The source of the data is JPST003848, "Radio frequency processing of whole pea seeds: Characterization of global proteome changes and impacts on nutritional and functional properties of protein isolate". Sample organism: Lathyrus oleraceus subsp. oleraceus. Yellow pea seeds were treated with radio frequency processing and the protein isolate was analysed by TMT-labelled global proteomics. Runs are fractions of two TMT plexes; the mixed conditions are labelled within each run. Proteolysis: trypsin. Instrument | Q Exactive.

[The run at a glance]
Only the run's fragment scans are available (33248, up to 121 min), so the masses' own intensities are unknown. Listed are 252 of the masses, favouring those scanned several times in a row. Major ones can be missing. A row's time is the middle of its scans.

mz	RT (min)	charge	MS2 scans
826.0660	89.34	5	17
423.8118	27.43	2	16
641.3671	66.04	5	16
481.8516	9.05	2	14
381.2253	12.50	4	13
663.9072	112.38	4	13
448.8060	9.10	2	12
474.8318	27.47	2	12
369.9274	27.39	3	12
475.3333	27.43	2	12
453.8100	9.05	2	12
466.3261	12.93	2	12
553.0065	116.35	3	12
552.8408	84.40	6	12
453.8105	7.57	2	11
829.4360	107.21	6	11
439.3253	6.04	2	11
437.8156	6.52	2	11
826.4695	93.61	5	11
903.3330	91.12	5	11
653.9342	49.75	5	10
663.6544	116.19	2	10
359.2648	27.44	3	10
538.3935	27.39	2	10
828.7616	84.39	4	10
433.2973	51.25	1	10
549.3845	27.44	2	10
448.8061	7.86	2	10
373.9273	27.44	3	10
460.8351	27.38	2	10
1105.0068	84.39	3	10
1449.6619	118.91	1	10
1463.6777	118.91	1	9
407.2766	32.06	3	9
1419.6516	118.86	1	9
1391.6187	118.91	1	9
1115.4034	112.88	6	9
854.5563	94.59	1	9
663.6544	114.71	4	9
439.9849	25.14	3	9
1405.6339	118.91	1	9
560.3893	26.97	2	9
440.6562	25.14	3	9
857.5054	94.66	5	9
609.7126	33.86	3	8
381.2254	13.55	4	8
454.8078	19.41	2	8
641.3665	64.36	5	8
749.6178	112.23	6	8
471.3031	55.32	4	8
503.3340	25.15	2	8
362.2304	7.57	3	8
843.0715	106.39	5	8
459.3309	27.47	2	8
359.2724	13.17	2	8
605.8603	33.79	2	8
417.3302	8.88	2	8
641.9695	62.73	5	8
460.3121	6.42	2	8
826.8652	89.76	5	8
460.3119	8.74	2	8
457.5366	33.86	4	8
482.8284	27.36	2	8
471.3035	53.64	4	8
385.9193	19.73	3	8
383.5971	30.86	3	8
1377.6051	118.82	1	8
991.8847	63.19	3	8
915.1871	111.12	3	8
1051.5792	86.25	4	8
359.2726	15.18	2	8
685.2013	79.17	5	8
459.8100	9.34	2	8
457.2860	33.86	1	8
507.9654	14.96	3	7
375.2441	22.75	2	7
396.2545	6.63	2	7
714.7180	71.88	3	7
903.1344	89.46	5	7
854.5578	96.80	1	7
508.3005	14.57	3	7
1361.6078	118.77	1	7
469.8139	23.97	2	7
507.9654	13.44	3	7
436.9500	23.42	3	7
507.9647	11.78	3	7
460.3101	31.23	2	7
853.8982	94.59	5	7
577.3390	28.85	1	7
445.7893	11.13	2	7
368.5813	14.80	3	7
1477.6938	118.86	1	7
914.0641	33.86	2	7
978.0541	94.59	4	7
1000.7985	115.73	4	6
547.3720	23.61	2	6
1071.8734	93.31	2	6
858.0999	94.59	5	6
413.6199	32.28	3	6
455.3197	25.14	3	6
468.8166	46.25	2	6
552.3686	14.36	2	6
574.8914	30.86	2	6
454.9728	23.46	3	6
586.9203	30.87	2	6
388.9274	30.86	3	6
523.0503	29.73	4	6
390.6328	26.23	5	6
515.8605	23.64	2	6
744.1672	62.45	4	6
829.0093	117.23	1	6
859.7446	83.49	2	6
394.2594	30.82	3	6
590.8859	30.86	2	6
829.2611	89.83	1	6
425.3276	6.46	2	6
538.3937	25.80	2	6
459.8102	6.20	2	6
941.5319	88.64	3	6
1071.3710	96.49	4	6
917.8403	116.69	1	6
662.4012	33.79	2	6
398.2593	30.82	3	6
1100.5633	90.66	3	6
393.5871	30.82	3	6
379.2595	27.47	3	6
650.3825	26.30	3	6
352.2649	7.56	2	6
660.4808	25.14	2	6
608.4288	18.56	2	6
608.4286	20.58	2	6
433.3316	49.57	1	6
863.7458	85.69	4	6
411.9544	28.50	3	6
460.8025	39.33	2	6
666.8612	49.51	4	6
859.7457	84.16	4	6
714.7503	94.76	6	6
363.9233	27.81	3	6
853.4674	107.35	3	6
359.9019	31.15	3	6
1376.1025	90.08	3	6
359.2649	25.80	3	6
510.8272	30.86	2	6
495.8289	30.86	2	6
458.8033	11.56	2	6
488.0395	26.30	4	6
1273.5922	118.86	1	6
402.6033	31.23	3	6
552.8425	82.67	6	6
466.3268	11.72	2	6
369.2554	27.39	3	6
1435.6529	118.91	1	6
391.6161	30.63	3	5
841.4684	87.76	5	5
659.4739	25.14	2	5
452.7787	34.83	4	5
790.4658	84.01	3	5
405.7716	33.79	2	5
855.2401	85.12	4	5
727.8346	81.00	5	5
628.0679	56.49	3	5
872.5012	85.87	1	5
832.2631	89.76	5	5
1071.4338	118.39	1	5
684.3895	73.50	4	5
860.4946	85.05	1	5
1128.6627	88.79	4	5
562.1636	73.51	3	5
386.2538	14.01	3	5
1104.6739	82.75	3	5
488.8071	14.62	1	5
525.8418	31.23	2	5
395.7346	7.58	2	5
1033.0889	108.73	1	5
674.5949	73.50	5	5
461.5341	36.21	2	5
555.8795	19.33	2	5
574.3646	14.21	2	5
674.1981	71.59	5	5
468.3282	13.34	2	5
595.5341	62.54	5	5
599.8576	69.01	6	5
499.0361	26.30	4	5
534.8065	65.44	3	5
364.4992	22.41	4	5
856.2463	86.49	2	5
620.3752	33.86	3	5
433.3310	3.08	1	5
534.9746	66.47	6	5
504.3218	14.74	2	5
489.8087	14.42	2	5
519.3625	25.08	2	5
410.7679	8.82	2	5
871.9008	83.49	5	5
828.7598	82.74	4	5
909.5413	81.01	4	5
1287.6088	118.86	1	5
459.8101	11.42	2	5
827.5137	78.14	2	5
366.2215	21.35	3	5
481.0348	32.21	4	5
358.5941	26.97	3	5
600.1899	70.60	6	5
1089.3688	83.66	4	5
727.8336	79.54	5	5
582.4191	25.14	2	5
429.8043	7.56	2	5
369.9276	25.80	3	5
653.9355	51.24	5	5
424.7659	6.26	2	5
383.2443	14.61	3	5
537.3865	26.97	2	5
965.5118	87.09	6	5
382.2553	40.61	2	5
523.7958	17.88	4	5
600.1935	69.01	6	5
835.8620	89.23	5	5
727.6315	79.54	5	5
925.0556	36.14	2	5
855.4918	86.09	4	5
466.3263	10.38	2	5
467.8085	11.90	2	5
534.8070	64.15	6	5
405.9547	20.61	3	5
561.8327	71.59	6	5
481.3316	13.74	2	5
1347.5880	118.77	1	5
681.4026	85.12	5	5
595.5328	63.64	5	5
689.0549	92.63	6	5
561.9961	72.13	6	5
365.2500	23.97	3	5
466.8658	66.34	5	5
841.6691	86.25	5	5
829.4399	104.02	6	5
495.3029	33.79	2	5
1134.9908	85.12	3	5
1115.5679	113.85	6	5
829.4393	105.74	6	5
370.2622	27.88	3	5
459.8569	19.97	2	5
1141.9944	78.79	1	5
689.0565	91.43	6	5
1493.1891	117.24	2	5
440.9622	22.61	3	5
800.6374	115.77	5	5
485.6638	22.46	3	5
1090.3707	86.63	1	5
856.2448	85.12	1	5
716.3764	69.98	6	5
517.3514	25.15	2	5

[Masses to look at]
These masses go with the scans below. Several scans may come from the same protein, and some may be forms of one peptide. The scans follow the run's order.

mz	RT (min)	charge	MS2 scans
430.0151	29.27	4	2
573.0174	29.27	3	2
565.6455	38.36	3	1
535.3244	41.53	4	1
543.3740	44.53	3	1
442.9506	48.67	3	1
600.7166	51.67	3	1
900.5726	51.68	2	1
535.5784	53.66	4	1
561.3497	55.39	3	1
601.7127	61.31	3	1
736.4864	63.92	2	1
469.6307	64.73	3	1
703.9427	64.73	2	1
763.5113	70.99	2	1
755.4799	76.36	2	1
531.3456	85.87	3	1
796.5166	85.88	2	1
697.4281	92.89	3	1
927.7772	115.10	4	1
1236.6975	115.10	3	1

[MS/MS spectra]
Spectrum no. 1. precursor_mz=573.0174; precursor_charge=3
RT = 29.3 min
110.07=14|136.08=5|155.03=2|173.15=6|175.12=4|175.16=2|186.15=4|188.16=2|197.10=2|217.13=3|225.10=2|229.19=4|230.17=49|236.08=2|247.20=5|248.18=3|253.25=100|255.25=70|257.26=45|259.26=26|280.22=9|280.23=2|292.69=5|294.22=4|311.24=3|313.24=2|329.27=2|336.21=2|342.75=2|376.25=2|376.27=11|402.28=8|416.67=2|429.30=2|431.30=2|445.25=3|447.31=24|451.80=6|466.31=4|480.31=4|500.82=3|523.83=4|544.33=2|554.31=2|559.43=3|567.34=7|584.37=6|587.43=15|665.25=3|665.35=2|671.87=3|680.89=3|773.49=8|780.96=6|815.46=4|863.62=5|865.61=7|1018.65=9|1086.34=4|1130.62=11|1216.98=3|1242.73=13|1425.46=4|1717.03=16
Peak identities:
  376.27 y1
  447.31 y2
  584.37 y3
  292.69 y3(2+)
  336.21 y4(2+)
  815.46 y6
  1130.62 y9
  587.43 b1
  294.22 b1(2+)
  342.75 b2(2+)
  451.80 b4(2+)
  480.31 b5(2+)
  523.83 b6(2+)
  567.34 b7(2+)
  429.30 y2-H2O
  559.43 a1
  1717.03 p
  110.07 Imm-H
  230.17 intact tag
Best hit: (tmt)-K(tmt)PFAGSSHAK(tmt) - 99%
Protein: Ribosomal 40S subunit protein S23B (KIW84_031700, A0A9D5B0Y2)

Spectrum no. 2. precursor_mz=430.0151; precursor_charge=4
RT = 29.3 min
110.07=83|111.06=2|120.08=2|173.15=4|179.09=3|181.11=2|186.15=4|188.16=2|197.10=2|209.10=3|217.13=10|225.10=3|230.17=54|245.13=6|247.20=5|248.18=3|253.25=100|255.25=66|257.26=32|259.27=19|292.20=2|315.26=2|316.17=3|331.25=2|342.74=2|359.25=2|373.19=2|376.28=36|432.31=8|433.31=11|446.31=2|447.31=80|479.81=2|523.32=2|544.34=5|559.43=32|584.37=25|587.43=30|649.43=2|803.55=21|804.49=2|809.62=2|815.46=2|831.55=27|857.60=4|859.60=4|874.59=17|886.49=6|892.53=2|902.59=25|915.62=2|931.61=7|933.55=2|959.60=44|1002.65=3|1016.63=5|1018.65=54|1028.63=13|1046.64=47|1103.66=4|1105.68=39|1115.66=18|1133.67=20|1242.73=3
The same neutral mass as scan 1, at another charge and at about the same time. The peaks in common include scan 1's b1, b2(2+), y1, y2, y3 and y6.
Peak identities:
  376.28 y1
  447.31 y2
  584.37 y3
  815.46 y6
  886.49 y7
  587.43 b1
  342.74 b2(2+)
  831.55 b3
  902.59 b4
  959.60 b5
  1046.64 b6
  1133.67 b7
  359.25 y1-NH3
  1028.63 b6-H2O
  1115.66 b7-H2O
  559.43 a1
  803.55 a3
  874.59 a4
  931.61 a5
  1018.65 a6
  1105.68 a7
  181.11 internal-HA-CO
  197.10 internal-SH-CO
  209.10 internal-HA
  217.13 internal-PF-CO
  225.10 internal-SH
  245.13 internal-PF
  316.17 internal-PFA
  373.19 internal-PFAG
  110.07 Imm-H
  120.08 Imm-F
  230.17 intact tag
Best hit: (tmt)-K(tmt)PFAGSSHAK(tmt) - 99%
Protein: Ribosomal 40S subunit protein S23B (KIW84_031700, A0A9D5B0Y2)

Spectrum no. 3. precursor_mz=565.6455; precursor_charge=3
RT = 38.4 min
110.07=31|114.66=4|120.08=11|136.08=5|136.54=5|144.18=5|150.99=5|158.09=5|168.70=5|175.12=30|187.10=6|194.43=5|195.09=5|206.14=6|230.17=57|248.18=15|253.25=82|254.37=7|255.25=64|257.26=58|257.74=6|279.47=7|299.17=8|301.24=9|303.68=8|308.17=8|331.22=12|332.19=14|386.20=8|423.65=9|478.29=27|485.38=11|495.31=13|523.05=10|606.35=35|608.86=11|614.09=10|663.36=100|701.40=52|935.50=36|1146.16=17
Peak identities:
  175.12 y1
  701.40 y6
  935.50 y8
  331.22 b1
  478.29 b2
  606.35 b3
  663.36 b4
  158.09 y1-NH3
  386.20 y3-NH3
  195.09 internal-HG
  299.17 internal-GIQ
  308.17 internal-HGI
  110.07 Imm-H
  120.08 Imm-F
  230.17 intact tag
Best hit: (tmt)-TFQGPPHGIQVER - 99%
Protein: Ribulose bisphosphate carboxylase large chain (rbcL, P04717)

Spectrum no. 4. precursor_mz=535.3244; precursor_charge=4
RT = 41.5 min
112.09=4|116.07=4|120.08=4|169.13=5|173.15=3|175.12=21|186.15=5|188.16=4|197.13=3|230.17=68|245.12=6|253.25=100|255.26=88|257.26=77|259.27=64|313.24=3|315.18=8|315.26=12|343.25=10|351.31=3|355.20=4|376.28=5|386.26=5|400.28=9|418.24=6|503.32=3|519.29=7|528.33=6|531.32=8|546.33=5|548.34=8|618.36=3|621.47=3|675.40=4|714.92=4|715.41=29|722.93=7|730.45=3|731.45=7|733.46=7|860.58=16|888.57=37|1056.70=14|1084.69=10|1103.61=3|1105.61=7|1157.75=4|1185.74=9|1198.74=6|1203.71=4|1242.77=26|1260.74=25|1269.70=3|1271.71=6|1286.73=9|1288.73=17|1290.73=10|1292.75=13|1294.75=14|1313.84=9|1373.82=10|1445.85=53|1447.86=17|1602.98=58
Peak identities:
  376.28 y1
  343.25 b1
  400.28 b2
  528.33 b4
  675.40 b5
  1445.85 y10-H2O
  315.26 a1
  120.08 Imm-F
  230.17 intact tag
Best hit: (tmt)-LGGAFAPK(tmt)PSSGPHK(tmt) - 90%
Protein: 40S ribosomal protein S4 (KIW84_021041, A0A9D4YCE0)
Likely also present: (tmt)-LGMK(tmt)PVTGVSR/3 at m/z 535.00, with y1 175.12, y4 418.24, y5 519.29, b3 531.32, y6 618.36, y7 715.41, b4 888.57, b6 1084.69, b7 1185.74, y9 1203.71, b8 1242.77, y10 1260.74

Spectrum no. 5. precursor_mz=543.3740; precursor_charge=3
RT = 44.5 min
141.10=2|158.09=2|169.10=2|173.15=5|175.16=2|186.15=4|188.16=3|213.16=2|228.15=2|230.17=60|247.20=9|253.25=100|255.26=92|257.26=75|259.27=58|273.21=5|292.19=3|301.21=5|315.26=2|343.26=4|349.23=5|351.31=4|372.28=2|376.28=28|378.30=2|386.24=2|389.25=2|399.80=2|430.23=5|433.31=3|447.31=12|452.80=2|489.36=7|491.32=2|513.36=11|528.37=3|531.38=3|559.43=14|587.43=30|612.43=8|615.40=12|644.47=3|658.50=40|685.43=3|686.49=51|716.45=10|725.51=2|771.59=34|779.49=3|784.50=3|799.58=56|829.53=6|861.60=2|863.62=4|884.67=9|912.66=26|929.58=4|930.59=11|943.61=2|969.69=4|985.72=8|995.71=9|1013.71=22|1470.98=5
Peak identities:
  376.28 y1
  447.31 y2
  615.40 y4
  716.45 y5
  829.53 y6
  587.43 b1
  686.49 b2
  799.58 b3
  912.66 b4
  1013.71 b5
  995.71 b5-H2O
  559.43 a1
  658.50 a2
  771.59 a3
  884.67 a4
  985.72 a5
  230.17 intact tag
Best hit: (tmt)-K(tmt)VIITAPAK(tmt) - 99%
Protein: Glyceraldehyde-3-phosphate dehydrogenase B, chloroplastic (GAPB, P12859)
Likely also present: (tmt)-AVIVLQGR/2 at m/z 542.86, with b3 513.36, b4 612.43, y6 685.43, b5 725.51, y7 784.50

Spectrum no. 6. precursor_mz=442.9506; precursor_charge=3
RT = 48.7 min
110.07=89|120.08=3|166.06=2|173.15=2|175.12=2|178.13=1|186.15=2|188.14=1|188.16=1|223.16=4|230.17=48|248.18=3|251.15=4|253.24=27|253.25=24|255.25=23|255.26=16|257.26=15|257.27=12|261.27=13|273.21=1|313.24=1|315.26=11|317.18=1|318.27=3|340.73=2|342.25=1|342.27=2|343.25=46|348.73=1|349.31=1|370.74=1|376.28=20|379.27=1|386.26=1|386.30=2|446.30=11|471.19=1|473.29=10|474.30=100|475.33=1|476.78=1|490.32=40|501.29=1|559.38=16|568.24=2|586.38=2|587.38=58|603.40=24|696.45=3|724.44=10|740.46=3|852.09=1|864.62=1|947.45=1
Peak identities:
  376.28 y1
  490.32 y2
  603.40 y3
  740.46 y4
  370.74 y4(2+)
  343.25 b1
  474.30 b2
  587.38 b3
  724.44 b4
  473.29 y2-NH3
  586.38 y3-NH3
  315.26 a1
  446.30 a2
  559.38 a3
  696.45 a4
  223.16 internal-IH-CO
  251.15 internal-IH
  110.07 Imm-H
  230.17 intact tag
Best hit: (tmt)-LMIHLNK(tmt) - 99%
Protein: Plant intracellular Ras-group- LRR protein 1 (KIW84_053441, A0A9D4WV31)

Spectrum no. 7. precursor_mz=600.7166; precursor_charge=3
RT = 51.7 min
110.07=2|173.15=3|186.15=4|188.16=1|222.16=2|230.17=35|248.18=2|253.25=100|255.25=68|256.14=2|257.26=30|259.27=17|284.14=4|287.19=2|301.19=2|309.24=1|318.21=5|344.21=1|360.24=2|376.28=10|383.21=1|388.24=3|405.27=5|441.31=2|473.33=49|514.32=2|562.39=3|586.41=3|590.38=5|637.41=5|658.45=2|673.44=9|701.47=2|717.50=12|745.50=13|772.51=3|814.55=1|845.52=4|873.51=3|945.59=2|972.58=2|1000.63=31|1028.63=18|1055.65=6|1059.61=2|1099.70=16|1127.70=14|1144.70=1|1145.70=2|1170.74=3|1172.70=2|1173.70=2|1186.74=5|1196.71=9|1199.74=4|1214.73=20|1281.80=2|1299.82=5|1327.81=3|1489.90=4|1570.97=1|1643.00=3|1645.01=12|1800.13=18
Peak identities:
  376.28 y1
  473.33 y2
  586.41 y3
  673.44 y4
  772.51 y5
  1055.65 y7
  287.19 b1
  388.24 b2
  745.50 b3
  1028.63 b5
  1127.70 b6
  1214.73 b7
  1327.81 b8
  1196.71 b7-H2O
  360.24 a2
  717.50 a3
  1000.63 a5
  1099.70 a6
  1186.74 a7
  1299.82 a8
  1800.13 p
  383.21 internal-PWV
  230.17 intact tag
Best hit: (tmt)-GTK(tmt)PWVSLPK(tmt) - 99%
Protein: 40S ribosomal protein S4 (KIW84_021041, A0A9D4YCE0)

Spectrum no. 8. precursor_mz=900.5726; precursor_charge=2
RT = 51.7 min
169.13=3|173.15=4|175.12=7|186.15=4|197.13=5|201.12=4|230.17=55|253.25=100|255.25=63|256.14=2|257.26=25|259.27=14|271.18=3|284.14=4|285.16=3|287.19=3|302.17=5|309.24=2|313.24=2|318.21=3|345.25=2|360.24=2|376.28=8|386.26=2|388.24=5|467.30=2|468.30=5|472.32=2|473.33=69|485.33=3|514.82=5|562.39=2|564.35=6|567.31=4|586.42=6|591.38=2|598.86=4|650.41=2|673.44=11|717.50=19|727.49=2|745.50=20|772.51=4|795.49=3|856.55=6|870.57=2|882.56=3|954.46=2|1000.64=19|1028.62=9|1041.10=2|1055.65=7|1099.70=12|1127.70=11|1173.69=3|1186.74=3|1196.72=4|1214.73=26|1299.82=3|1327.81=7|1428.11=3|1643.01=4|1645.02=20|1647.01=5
The same neutral mass as scan 7, at another charge and at about the same time. Shared peaks include scan 7's b7, b8, y1, y2, y3, y4, y5 and y7.
Peak identities:
  376.28 y1
  473.33 y2
  586.42 y3
  673.44 y4
  772.51 y5
  1055.65 y7
  287.19 b1
  388.24 b2
  745.50 b3
  1028.62 b5
  514.82 b5(2+)
  1127.70 b6
  564.35 b6(2+)
  1214.73 b7
  1327.81 b8
  727.49 b3-H2O
  1196.72 b7-H2O
  598.86 b7-H2O(2+)
  360.24 a2
  717.50 a3
  1000.64 a5
  1099.70 a6
  1186.74 a7
  1299.82 a8
  230.17 intact tag
Best hit: (tmt)-GTK(tmt)PWVSLPK(tmt) - 99%
Protein: 40S ribosomal protein S4 (KIW84_021041, A0A9D4YCE0)

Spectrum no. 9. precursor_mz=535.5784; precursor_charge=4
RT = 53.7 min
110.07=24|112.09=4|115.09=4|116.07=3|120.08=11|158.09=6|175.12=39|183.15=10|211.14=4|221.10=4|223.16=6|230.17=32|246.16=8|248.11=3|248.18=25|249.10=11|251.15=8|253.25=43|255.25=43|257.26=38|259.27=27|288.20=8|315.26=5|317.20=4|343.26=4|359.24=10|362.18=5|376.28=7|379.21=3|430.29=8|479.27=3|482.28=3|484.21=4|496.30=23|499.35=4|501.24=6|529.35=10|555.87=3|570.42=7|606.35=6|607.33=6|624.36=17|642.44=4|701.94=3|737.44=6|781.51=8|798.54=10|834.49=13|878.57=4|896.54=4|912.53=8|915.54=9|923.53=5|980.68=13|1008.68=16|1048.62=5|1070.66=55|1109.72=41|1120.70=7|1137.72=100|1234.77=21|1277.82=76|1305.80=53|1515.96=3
Peak identities:
  175.12 y1
  246.16 y2
  359.24 y3
  496.30 y4
  624.36 y5
  737.44 y6
  834.49 y7
  317.20 b1
  430.29 b2
  529.35 b3
  642.44 b4
  798.54 b5
  1008.68 b7
  1137.72 b8
  1234.77 b9
  1305.80 b10
  701.94 b11(2+)
  1515.96 b12
  158.09 y1-NH3
  479.27 y4-NH3
  607.33 y5-NH3
  781.51 b5-NH3
  878.57 b6-NH3
  1120.70 b8-NH3
  980.68 a7
  1109.72 a8
  1277.82 a10
  183.15 internal-PL-CO
  211.14 internal-PL
  223.16 internal-HL-CO
  251.15 internal-HL
  379.21 internal-IQH
  110.07 Imm-H
  112.09 Imm-R-NH3
  230.17 intact tag
Best hit: (tmt)-SIVLRPLEPAPIQHLAR - 99%
Protein: Uncharacterized protein (KIW84_041183, A0A9D4XCA8)

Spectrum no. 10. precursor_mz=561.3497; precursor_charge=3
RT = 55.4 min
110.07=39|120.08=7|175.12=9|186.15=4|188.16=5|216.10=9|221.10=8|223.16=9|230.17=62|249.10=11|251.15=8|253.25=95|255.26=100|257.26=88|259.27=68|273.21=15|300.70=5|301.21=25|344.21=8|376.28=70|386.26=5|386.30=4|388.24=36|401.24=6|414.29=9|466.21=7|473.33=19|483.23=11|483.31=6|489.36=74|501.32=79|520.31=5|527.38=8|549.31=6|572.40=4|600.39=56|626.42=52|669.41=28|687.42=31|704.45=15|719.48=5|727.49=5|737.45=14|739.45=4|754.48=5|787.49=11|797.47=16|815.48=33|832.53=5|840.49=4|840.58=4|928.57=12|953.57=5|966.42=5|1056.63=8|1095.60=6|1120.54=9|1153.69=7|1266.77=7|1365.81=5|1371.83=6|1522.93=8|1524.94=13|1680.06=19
Peak identities:
  376.28 y1
  489.36 y2
  626.42 y3
  754.48 y4
  301.21 b1
  388.24 b2
  501.32 b3
  600.39 b4
  687.42 b5
  815.48 b6
  928.57 b7
  1056.63 b8
  737.45 y4-NH3
  483.31 b3-H2O
  669.41 b5-H2O
  797.47 b6-H2O
  273.21 a1
  473.33 a3
  572.40 a4
  787.49 a6
  216.10 internal-SQ
  223.16 internal-HL-CO
  251.15 internal-HL
  110.07 Imm-H
  230.17 intact tag
Best hit: (tmt)-ASIVSQLQHLK(tmt) - 99%
Protein: Cyanate hydratase (CYN, A0A9D4W7E6)

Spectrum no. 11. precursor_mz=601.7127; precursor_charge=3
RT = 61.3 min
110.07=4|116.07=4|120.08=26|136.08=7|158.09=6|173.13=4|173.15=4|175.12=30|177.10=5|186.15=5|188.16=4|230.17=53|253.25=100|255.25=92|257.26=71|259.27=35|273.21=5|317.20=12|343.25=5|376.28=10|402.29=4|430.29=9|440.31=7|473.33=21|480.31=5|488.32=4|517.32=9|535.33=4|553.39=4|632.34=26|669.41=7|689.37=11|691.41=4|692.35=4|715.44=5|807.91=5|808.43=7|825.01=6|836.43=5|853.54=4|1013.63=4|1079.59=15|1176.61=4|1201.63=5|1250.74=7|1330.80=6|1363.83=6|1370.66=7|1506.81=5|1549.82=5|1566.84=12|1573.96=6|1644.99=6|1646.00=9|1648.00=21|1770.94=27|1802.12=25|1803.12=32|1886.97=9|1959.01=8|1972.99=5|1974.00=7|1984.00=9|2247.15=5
Peak identities:
  376.28 y1
  473.33 y2
  1250.74 y7
  1363.83 y8
  440.31 b2
  553.39 b3
  1330.80 b8
  1803.12 p
  230.17 intact tag
Best hit: [+229.1629]-PLLGC[+45.9877]TIK[+229.1629]PK[+229.1629] - 20%; or [+229.1629]-PILGC[+45.9877]TIK[+229.1629]PK[+229.1629] - 20%
Mass alone cannot separate the I and L versions.
Protein: Ribulose bisphosphate carboxylase large chain (rbcL, P04717), if the peptide is right

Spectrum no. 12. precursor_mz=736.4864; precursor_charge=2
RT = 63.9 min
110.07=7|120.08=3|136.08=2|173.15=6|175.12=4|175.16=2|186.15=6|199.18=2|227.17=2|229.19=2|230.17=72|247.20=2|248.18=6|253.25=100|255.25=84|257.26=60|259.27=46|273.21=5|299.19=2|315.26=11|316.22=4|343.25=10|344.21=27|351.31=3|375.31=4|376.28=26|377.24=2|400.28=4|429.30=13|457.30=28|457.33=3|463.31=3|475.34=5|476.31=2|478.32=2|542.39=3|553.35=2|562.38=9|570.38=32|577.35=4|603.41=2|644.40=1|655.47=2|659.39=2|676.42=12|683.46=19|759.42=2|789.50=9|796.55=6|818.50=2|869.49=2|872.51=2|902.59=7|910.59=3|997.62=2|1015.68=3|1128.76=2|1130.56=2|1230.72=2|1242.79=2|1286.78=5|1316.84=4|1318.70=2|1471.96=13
Peak identities:
  376.28 y1
  475.34 y2
  562.38 y3
  676.42 y4
  789.50 y5
  902.59 y6
  1015.68 y7
  1128.76 y8
  344.21 b1
  457.30 b2
  570.38 b3
  683.46 b4
  796.55 b5
  910.59 b6
  997.62 b7
  659.39 y4-NH3
  553.35 b3-NH3
  316.22 a1
  429.30 a2
  542.39 a3
  655.47 a4
  1471.96 p
  230.17 intact tag
Best hit: (tmt)-NLLLINSVK(tmt) - 99%
Protein: REF/SRPP-like protein (KIW84_052887, A0A9D4WT07)

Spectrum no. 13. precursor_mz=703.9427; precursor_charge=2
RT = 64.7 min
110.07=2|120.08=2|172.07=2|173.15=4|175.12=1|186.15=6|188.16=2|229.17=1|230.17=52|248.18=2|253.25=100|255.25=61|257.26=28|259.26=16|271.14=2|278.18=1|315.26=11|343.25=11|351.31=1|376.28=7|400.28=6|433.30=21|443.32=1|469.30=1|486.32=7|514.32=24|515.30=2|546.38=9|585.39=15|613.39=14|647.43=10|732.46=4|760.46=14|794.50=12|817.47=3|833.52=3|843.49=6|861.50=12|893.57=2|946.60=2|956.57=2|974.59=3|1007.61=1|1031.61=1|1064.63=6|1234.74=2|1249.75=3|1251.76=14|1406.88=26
Peak identities:
  376.28 y1
  433.30 y2
  546.38 y3
  647.43 y4
  794.50 y5
  893.57 y6
  1007.61 y7
  1064.63 y8
  343.25 b1
  400.28 b2
  514.32 b3
  613.39 b4
  760.46 b5
  861.50 b6
  974.59 b7
  1031.61 b8
  843.49 b6-H2O
  956.57 b7-H2O
  315.26 a1
  486.32 a3
  585.39 a4
  732.46 a5
  946.60 a7
  1406.88 p
  271.14 internal-GNV
  120.08 Imm-F
  230.17 intact tag
Best hit: (tmt)-LGNVFTIGK(tmt) - 99%
Protein: 40S ribosomal protein S4 (KIW84_021041, A0A9D4YCE0)

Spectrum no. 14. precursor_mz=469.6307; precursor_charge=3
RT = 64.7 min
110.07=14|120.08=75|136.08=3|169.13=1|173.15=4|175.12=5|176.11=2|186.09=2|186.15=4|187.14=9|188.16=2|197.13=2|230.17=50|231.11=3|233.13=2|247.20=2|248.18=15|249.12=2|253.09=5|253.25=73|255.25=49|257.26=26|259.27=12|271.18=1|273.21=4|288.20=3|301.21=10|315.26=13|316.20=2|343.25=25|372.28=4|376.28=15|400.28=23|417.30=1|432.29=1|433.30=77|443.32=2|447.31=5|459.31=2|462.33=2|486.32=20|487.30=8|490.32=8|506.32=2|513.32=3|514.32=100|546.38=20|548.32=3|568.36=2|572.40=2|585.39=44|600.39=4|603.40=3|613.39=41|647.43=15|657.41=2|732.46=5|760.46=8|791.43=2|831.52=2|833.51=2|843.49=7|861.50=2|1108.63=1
The same neutral mass as scan 13, in a different charge state and at about the same time. The peaks in common include scan 13's b3, b4, b5, b6, y1, y2, y3 and y4.
Peak identities:
  376.28 y1
  433.30 y2
  546.38 y3
  647.43 y4
  343.25 b1
  400.28 b2
  514.32 b3
  613.39 b4
  760.46 b5
  861.50 b6
  843.49 b6-H2O
  315.26 a1
  372.28 a2
  486.32 a3
  585.39 a4
  732.46 a5
  833.51 a6
  231.11 internal-FT-H2O
  249.12 internal-FT
  120.08 Imm-F
  230.17 intact tag
Best hit: (tmt)-LGNVFTIGK(tmt) - 99%
Protein: 40S ribosomal protein S4 (KIW84_021041, A0A9D4YCE0)

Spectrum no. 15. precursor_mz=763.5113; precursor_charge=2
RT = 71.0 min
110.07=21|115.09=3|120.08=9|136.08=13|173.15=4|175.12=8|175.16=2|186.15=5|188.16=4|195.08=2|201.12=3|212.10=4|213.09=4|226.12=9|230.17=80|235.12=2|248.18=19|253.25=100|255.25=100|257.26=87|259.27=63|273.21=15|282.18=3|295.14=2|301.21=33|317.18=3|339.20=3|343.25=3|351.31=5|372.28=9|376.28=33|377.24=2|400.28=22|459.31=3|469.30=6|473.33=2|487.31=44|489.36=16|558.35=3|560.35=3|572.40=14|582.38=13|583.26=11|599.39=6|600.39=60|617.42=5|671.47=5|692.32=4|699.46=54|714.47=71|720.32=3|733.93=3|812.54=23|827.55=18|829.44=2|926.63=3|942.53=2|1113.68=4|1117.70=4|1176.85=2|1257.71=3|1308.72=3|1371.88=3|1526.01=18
Peak identities:
  376.28 y1
  489.36 y2
  617.42 y3
  714.47 y4
  827.55 y5
  926.63 y6
  301.21 b1
  400.28 b2
  487.31 b3
  600.39 b4
  699.46 b5
  812.54 b6
  469.30 b3-H2O
  582.38 b4-H2O
  273.21 a1
  372.28 a2
  459.31 a3
  572.40 a4
  671.47 a5
  1526.01 p
  339.20 internal-LPQ
  230.17 intact tag
Best hit: (tmt)-AVSLVLPQLK(tmt) - 99%
Protein: Glyceraldehyde-3-phosphate dehydrogenase B, chloroplastic (GAPB, P12859)

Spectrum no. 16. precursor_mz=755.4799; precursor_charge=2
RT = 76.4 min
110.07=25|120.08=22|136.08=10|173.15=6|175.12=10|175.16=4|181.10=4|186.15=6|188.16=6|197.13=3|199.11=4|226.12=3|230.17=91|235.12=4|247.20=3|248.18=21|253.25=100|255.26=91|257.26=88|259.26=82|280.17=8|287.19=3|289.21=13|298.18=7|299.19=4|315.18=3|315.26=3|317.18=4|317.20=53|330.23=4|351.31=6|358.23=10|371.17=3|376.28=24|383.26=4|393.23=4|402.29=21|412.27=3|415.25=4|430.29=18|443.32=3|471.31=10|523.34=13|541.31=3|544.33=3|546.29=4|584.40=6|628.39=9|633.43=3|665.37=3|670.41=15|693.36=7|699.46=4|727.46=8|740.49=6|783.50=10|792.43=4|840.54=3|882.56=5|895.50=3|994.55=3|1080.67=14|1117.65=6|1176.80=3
Peak identities:
  376.28 y1
  523.34 y2
  670.41 y3
  783.50 y4
  882.56 y5
  1080.67 y7
  317.20 b1
  430.29 b2
  628.39 b4
  727.46 b5
  840.54 b6
  412.27 b2-H2O
  289.21 a1
  402.29 a2
  699.46 a5
  280.17 internal-PTV-H2O
  298.18 internal-PTV
  120.08 Imm-F
  230.17 intact tag
Best hit: (tmt)-SIPTVLFFK(tmt) - 95%
Protein: Thioredoxin M-type, chloroplastic (P48384)

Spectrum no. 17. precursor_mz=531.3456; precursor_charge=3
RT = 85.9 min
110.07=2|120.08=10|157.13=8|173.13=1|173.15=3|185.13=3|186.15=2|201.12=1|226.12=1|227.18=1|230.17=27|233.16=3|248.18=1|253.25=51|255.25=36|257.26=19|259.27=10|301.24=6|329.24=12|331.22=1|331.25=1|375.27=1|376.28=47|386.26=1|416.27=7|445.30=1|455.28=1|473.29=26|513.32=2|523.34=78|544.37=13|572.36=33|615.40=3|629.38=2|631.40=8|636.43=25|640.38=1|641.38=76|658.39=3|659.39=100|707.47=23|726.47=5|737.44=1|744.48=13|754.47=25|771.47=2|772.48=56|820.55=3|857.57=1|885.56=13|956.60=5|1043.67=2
Peak identities:
  376.28 y1
  523.34 y2
  636.43 y3
  707.47 y4
  820.55 y5
  329.24 b1
  416.27 b2
  473.29 b3
  572.36 b4
  659.39 b5
  772.48 b6
  885.56 b7
  956.60 b8
  455.28 b3-H2O
  641.38 b5-H2O
  754.47 b6-H2O
  301.24 a1
  445.30 a3
  544.37 a4
  631.40 a5
  744.48 a6
  857.57 a7
  157.13 internal-LA-CO
  173.13 internal-SL-CO
  185.13 internal-LA
  201.12 internal-SL
  227.18 internal-LL
  120.08 Imm-F
  230.17 intact tag
Best hit: (tmt)-VSGVSLLALFK(tmt) - 99%
Protein: Ribosomal 40S subunit protein S23B (KIW84_031700, A0A9D5B0Y2)

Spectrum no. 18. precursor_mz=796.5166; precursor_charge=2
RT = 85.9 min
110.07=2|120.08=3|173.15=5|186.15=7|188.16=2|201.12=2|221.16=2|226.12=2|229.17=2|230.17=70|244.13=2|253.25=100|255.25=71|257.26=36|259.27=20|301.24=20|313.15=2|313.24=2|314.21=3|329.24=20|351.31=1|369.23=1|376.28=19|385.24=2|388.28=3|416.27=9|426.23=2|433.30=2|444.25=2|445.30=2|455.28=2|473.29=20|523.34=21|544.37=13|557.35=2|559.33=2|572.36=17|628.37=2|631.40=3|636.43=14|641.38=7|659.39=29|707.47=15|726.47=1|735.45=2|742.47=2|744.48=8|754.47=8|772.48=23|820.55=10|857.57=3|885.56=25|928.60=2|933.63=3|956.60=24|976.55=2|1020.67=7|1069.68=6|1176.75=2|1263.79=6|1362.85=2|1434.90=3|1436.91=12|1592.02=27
Same neutral mass as scan 17, in a different charge state and at about the same time. The peaks in common include that scan's b6, b7, b8, y1, y2, y3, y4 and y5.
Peak identities:
  376.28 y1
  523.34 y2
  636.43 y3
  707.47 y4
  820.55 y5
  933.63 y6
  1020.67 y7
  1176.75 y9
  1263.79 y10
  329.24 b1
  416.27 b2
  473.29 b3
  572.36 b4
  659.39 b5
  772.48 b6
  885.56 b7
  956.60 b8
  1069.68 b9
  455.28 b3-H2O
  641.38 b5-H2O
  754.47 b6-H2O
  301.24 a1
  388.28 a2
  445.30 a3
  544.37 a4
  631.40 a5
  744.48 a6
  857.57 a7
  928.60 a8
  1592.02 p
  201.12 internal-SL
  226.12 internal-SGV-H2O
  244.13 internal-SGV
  314.21 internal-SLL
  385.24 internal-SLLA
  120.08 Imm-F
  230.17 intact tag
Best hit: (tmt)-VSGVSLLALFK(tmt) - 99%
Protein: Ribosomal 40S subunit protein S23B (KIW84_031700, A0A9D5B0Y2)

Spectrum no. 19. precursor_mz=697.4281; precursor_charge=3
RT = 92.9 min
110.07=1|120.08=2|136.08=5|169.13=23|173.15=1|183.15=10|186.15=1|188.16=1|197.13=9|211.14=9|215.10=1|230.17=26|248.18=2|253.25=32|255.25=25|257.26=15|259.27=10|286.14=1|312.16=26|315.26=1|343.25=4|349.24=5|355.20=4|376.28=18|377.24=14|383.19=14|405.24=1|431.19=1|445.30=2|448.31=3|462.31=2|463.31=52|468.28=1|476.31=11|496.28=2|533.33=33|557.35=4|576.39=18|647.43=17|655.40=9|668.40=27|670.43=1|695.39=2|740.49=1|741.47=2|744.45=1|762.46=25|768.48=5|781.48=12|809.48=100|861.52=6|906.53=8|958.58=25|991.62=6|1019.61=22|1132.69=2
Peak identities:
  376.28 y1
  463.31 y2
  576.39 y3
  647.43 y4
  762.46 y5
  861.52 y6
  958.58 y7
  377.24 b1
  476.31 b2
  533.33 b3
  809.48 b5
  906.53 b6
  1019.61 b7
  1132.69 b8
  445.30 y2-H2O
  744.45 y5-H2O
  349.24 a1
  448.31 a2
  781.48 a5
  991.62 a7
  169.13 internal-PV-CO
  183.15 internal-LP-CO
  197.13 internal-PV
  211.14 internal-LP
  215.10 internal-VD
  286.14 internal-VDA
  312.16 internal-PVD
  383.19 internal-PVDA
  496.28 internal-PVDAI
  120.08 Imm-F
  136.08 Imm-Y
  230.17 intact tag
Best hit: (tmt)-FVGYLPLIPVDAISK(tmt) - 99%
Protein: REF/SRPP-like protein (KIW84_052887, A0A9D4WT07)

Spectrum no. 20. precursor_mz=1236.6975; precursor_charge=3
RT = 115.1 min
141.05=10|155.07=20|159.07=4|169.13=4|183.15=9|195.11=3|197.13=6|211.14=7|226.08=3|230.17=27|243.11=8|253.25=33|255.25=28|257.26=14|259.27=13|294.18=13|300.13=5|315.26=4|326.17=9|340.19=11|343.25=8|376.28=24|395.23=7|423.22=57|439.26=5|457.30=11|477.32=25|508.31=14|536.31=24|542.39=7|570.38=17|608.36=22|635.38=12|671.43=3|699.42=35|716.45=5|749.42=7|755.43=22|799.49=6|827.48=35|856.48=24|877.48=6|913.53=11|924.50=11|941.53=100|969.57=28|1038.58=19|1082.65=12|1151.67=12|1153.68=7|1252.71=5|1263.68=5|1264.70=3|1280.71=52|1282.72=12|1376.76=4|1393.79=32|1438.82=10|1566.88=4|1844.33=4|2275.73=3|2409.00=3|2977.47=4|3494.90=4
Peak identities:
  376.28 y1
  477.32 y2
  608.36 y3
  755.43 y4
  856.48 y5
  969.57 y6
  1082.65 y7
  1153.68 y8
  1282.72 y9
  1438.82 y11
  1566.88 y12
  343.25 b1
  457.30 b2
  570.38 b3
  699.42 b4
  827.48 b5
  941.53 b6
  1038.58 b7
  1151.67 b8
  1280.71 b9
  1393.79 b10
  924.50 b6-NH3
  1263.68 b9-NH3
  1376.76 b10-NH3
  315.26 a1
  542.39 a3
  671.43 a4
  799.49 a5
  913.53 a6
  1252.71 a9
  169.13 internal-PV-CO
  183.15 internal-PL-CO
  195.11 internal-PP
  197.13 internal-PV
  211.14 internal-PL
  243.11 internal-QN
  294.18 internal-PPV
  300.13 internal-NQG
  326.17 internal-PVE
  340.19 internal-PLE
  423.22 internal-PPVE
  439.26 internal-PVEI
  536.31 internal-PPVEI
  635.38 internal-PPVEIV
  230.17 intact tag
Best hit: (tmt)-LNLEQNPLELPPVEIVNQGVEAILTFMTK(tmt) - 99%
Protein: Plant intracellular Ras-group- LRR protein 1 (KIW84_053441, A0A9D4WV31)

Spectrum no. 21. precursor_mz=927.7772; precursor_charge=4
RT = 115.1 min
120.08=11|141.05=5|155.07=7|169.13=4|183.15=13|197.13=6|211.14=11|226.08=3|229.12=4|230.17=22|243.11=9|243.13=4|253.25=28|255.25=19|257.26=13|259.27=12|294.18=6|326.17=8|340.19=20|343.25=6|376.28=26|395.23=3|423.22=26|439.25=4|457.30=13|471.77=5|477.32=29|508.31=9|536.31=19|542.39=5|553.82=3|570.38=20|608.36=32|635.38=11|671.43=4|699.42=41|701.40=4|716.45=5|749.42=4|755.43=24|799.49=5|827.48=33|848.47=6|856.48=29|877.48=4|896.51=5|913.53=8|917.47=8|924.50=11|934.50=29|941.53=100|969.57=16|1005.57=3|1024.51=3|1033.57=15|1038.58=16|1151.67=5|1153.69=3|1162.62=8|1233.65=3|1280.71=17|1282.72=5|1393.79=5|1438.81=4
The same neutral mass as scan 20, in a different charge state and at about the same time. Recurring here: that scan's y2, y3, y4, y5, y6, y8, y9 and y11.
Peak identities:
  376.28 y1
  477.32 y2
  608.36 y3
  755.43 y4
  856.48 y5
  969.57 y6
  1153.69 y8
  1282.72 y9
  1438.81 y11
  343.25 b1
  457.30 b2
  570.38 b3
  699.42 b4
  827.48 b5
  941.53 b6
  1038.58 b7
  1151.67 b8
  1280.71 b9
  1393.79 b10
  924.50 b6-NH3
  542.39 a3
  671.43 a4
  799.49 a5
  913.53 a6
  169.13 internal-PV-CO
  183.15 internal-PL-CO
  197.13 internal-PV
  211.14 internal-PL
  229.12 internal-VE
  243.11 internal-QN
  243.13 internal-LE
  294.18 internal-PPV
  326.17 internal-PVE
  340.19 internal-PLE
  423.22 internal-PPVE
  536.31 internal-PPVEI
  635.38 internal-PPVEIV
  120.08 Imm-F
  230.17 intact tag
Best hit: (tmt)-LNLEQNPLELPPVEIVNQGVEAILTFMTK(tmt) - 99%
Protein: Plant intracellular Ras-group- LRR protein 1 (KIW84_053441, A0A9D4WV31)

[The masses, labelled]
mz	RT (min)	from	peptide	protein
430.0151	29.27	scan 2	(tmt)-K(tmt)PFAGSSHAK(tmt)	Ribosomal 40S subunit protein S23B (A0A9D5B0Y2)
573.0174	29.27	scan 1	(tmt)-K(tmt)PFAGSSHAK(tmt)	Ribosomal 40S subunit protein S23B (A0A9D5B0Y2)
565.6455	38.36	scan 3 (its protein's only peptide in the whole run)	(tmt)-TFQGPPHGIQVER	rbcL (rests on one peptide)
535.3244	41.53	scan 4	(tmt)-LGGAFAPK(tmt)PSSGPHK(tmt)	40S ribosomal protein S4 (A0A9D4YCE0)
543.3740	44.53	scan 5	(tmt)-K(tmt)VIITAPAK(tmt)	GAPB
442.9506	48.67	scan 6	(tmt)-LMIHLNK(tmt)	Plant intracellular Ras-group- LRR protein 1 (A0A9D4WV31)
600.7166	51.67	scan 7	(tmt)-GTK(tmt)PWVSLPK(tmt)	40S ribosomal protein S4 (A0A9D4YCE0)
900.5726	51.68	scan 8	(tmt)-GTK(tmt)PWVSLPK(tmt)	40S ribosomal protein S4 (A0A9D4YCE0)
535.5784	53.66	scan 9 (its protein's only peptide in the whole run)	(tmt)-SIVLRPLEPAPIQHLAR	Uncharacterized protein (A0A9D4XCA8) (rests on one peptide)
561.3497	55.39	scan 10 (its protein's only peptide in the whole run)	(tmt)-ASIVSQLQHLK(tmt)	CYN (rests on one peptide)
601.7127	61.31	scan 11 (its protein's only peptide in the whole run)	[+229.1629]-PLLGC[+45.9877]TIK[+229.1629]PK[+229.1629] (only a guess)	rbcL, if the peptide is right (rests on one peptide)
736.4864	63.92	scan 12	(tmt)-NLLLINSVK(tmt)	REF/SRPP-like protein (A0A9D4WT07)
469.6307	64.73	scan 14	(tmt)-LGNVFTIGK(tmt)	40S ribosomal protein S4 (A0A9D4YCE0)
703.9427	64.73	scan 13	(tmt)-LGNVFTIGK(tmt)	40S ribosomal protein S4 (A0A9D4YCE0)
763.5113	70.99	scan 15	(tmt)-AVSLVLPQLK(tmt)	GAPB
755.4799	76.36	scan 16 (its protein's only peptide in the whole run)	(tmt)-SIPTVLFFK(tmt)	Thioredoxin M-type, chloroplastic (P48384) (rests on one peptide)
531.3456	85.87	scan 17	(tmt)-VSGVSLLALFK(tmt)	Ribosomal 40S subunit protein S23B (A0A9D5B0Y2)
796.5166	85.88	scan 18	(tmt)-VSGVSLLALFK(tmt)	Ribosomal 40S subunit protein S23B (A0A9D5B0Y2)
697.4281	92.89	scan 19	(tmt)-FVGYLPLIPVDAISK(tmt)	REF/SRPP-like protein (A0A9D4WT07)
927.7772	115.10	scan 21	(tmt)-LNLEQNPLELPPVEIVNQGVEAILTFMTK(tmt)	Plant intracellular Ras-group- LRR protein 1 (A0A9D4WV31)
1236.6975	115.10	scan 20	(tmt)-LNLEQNPLELPPVEIVNQGVEAILTFMTK(tmt)	Plant intracellular Ras-group- LRR protein 1 (A0A9D4WV31)

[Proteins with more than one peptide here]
- Scans 1, 2, 17 and 18: 2 peptides of Ribosomal 40S subunit protein S23B (KIW84_031700, A0A9D5B0Y2). These scans cover residues 38-47 and 124-134 of its 142 residues.
- Scans 4, 7, 8, 13 and 14: 3 peptides of 40S ribosomal protein S4 (KIW84_021041, A0A9D4YCE0). These scans cover residues 23-37 and 222-240 of its 265 residues.
- Scans 5 and 15: 2 peptides of Glyceraldehyde-3-phosphate dehydrogenase B, chloroplastic (GAPB, P12859). These scans cover residues 202-210 and 302-311 of its 451 residues.
- Scans 6, 20 and 21: 2 peptides of Plant intracellular Ras-group- LRR protein 1 (KIW84_053441, A0A9D4WV31). These scans cover residues 334-340 and 428-456 of its 522 residues.
- Scans 12 and 19: 2 peptides of REF/SRPP-like protein (KIW84_052887, A0A9D4WT07). These scans cover residues 143-151 and 194-208 of its 230 residues.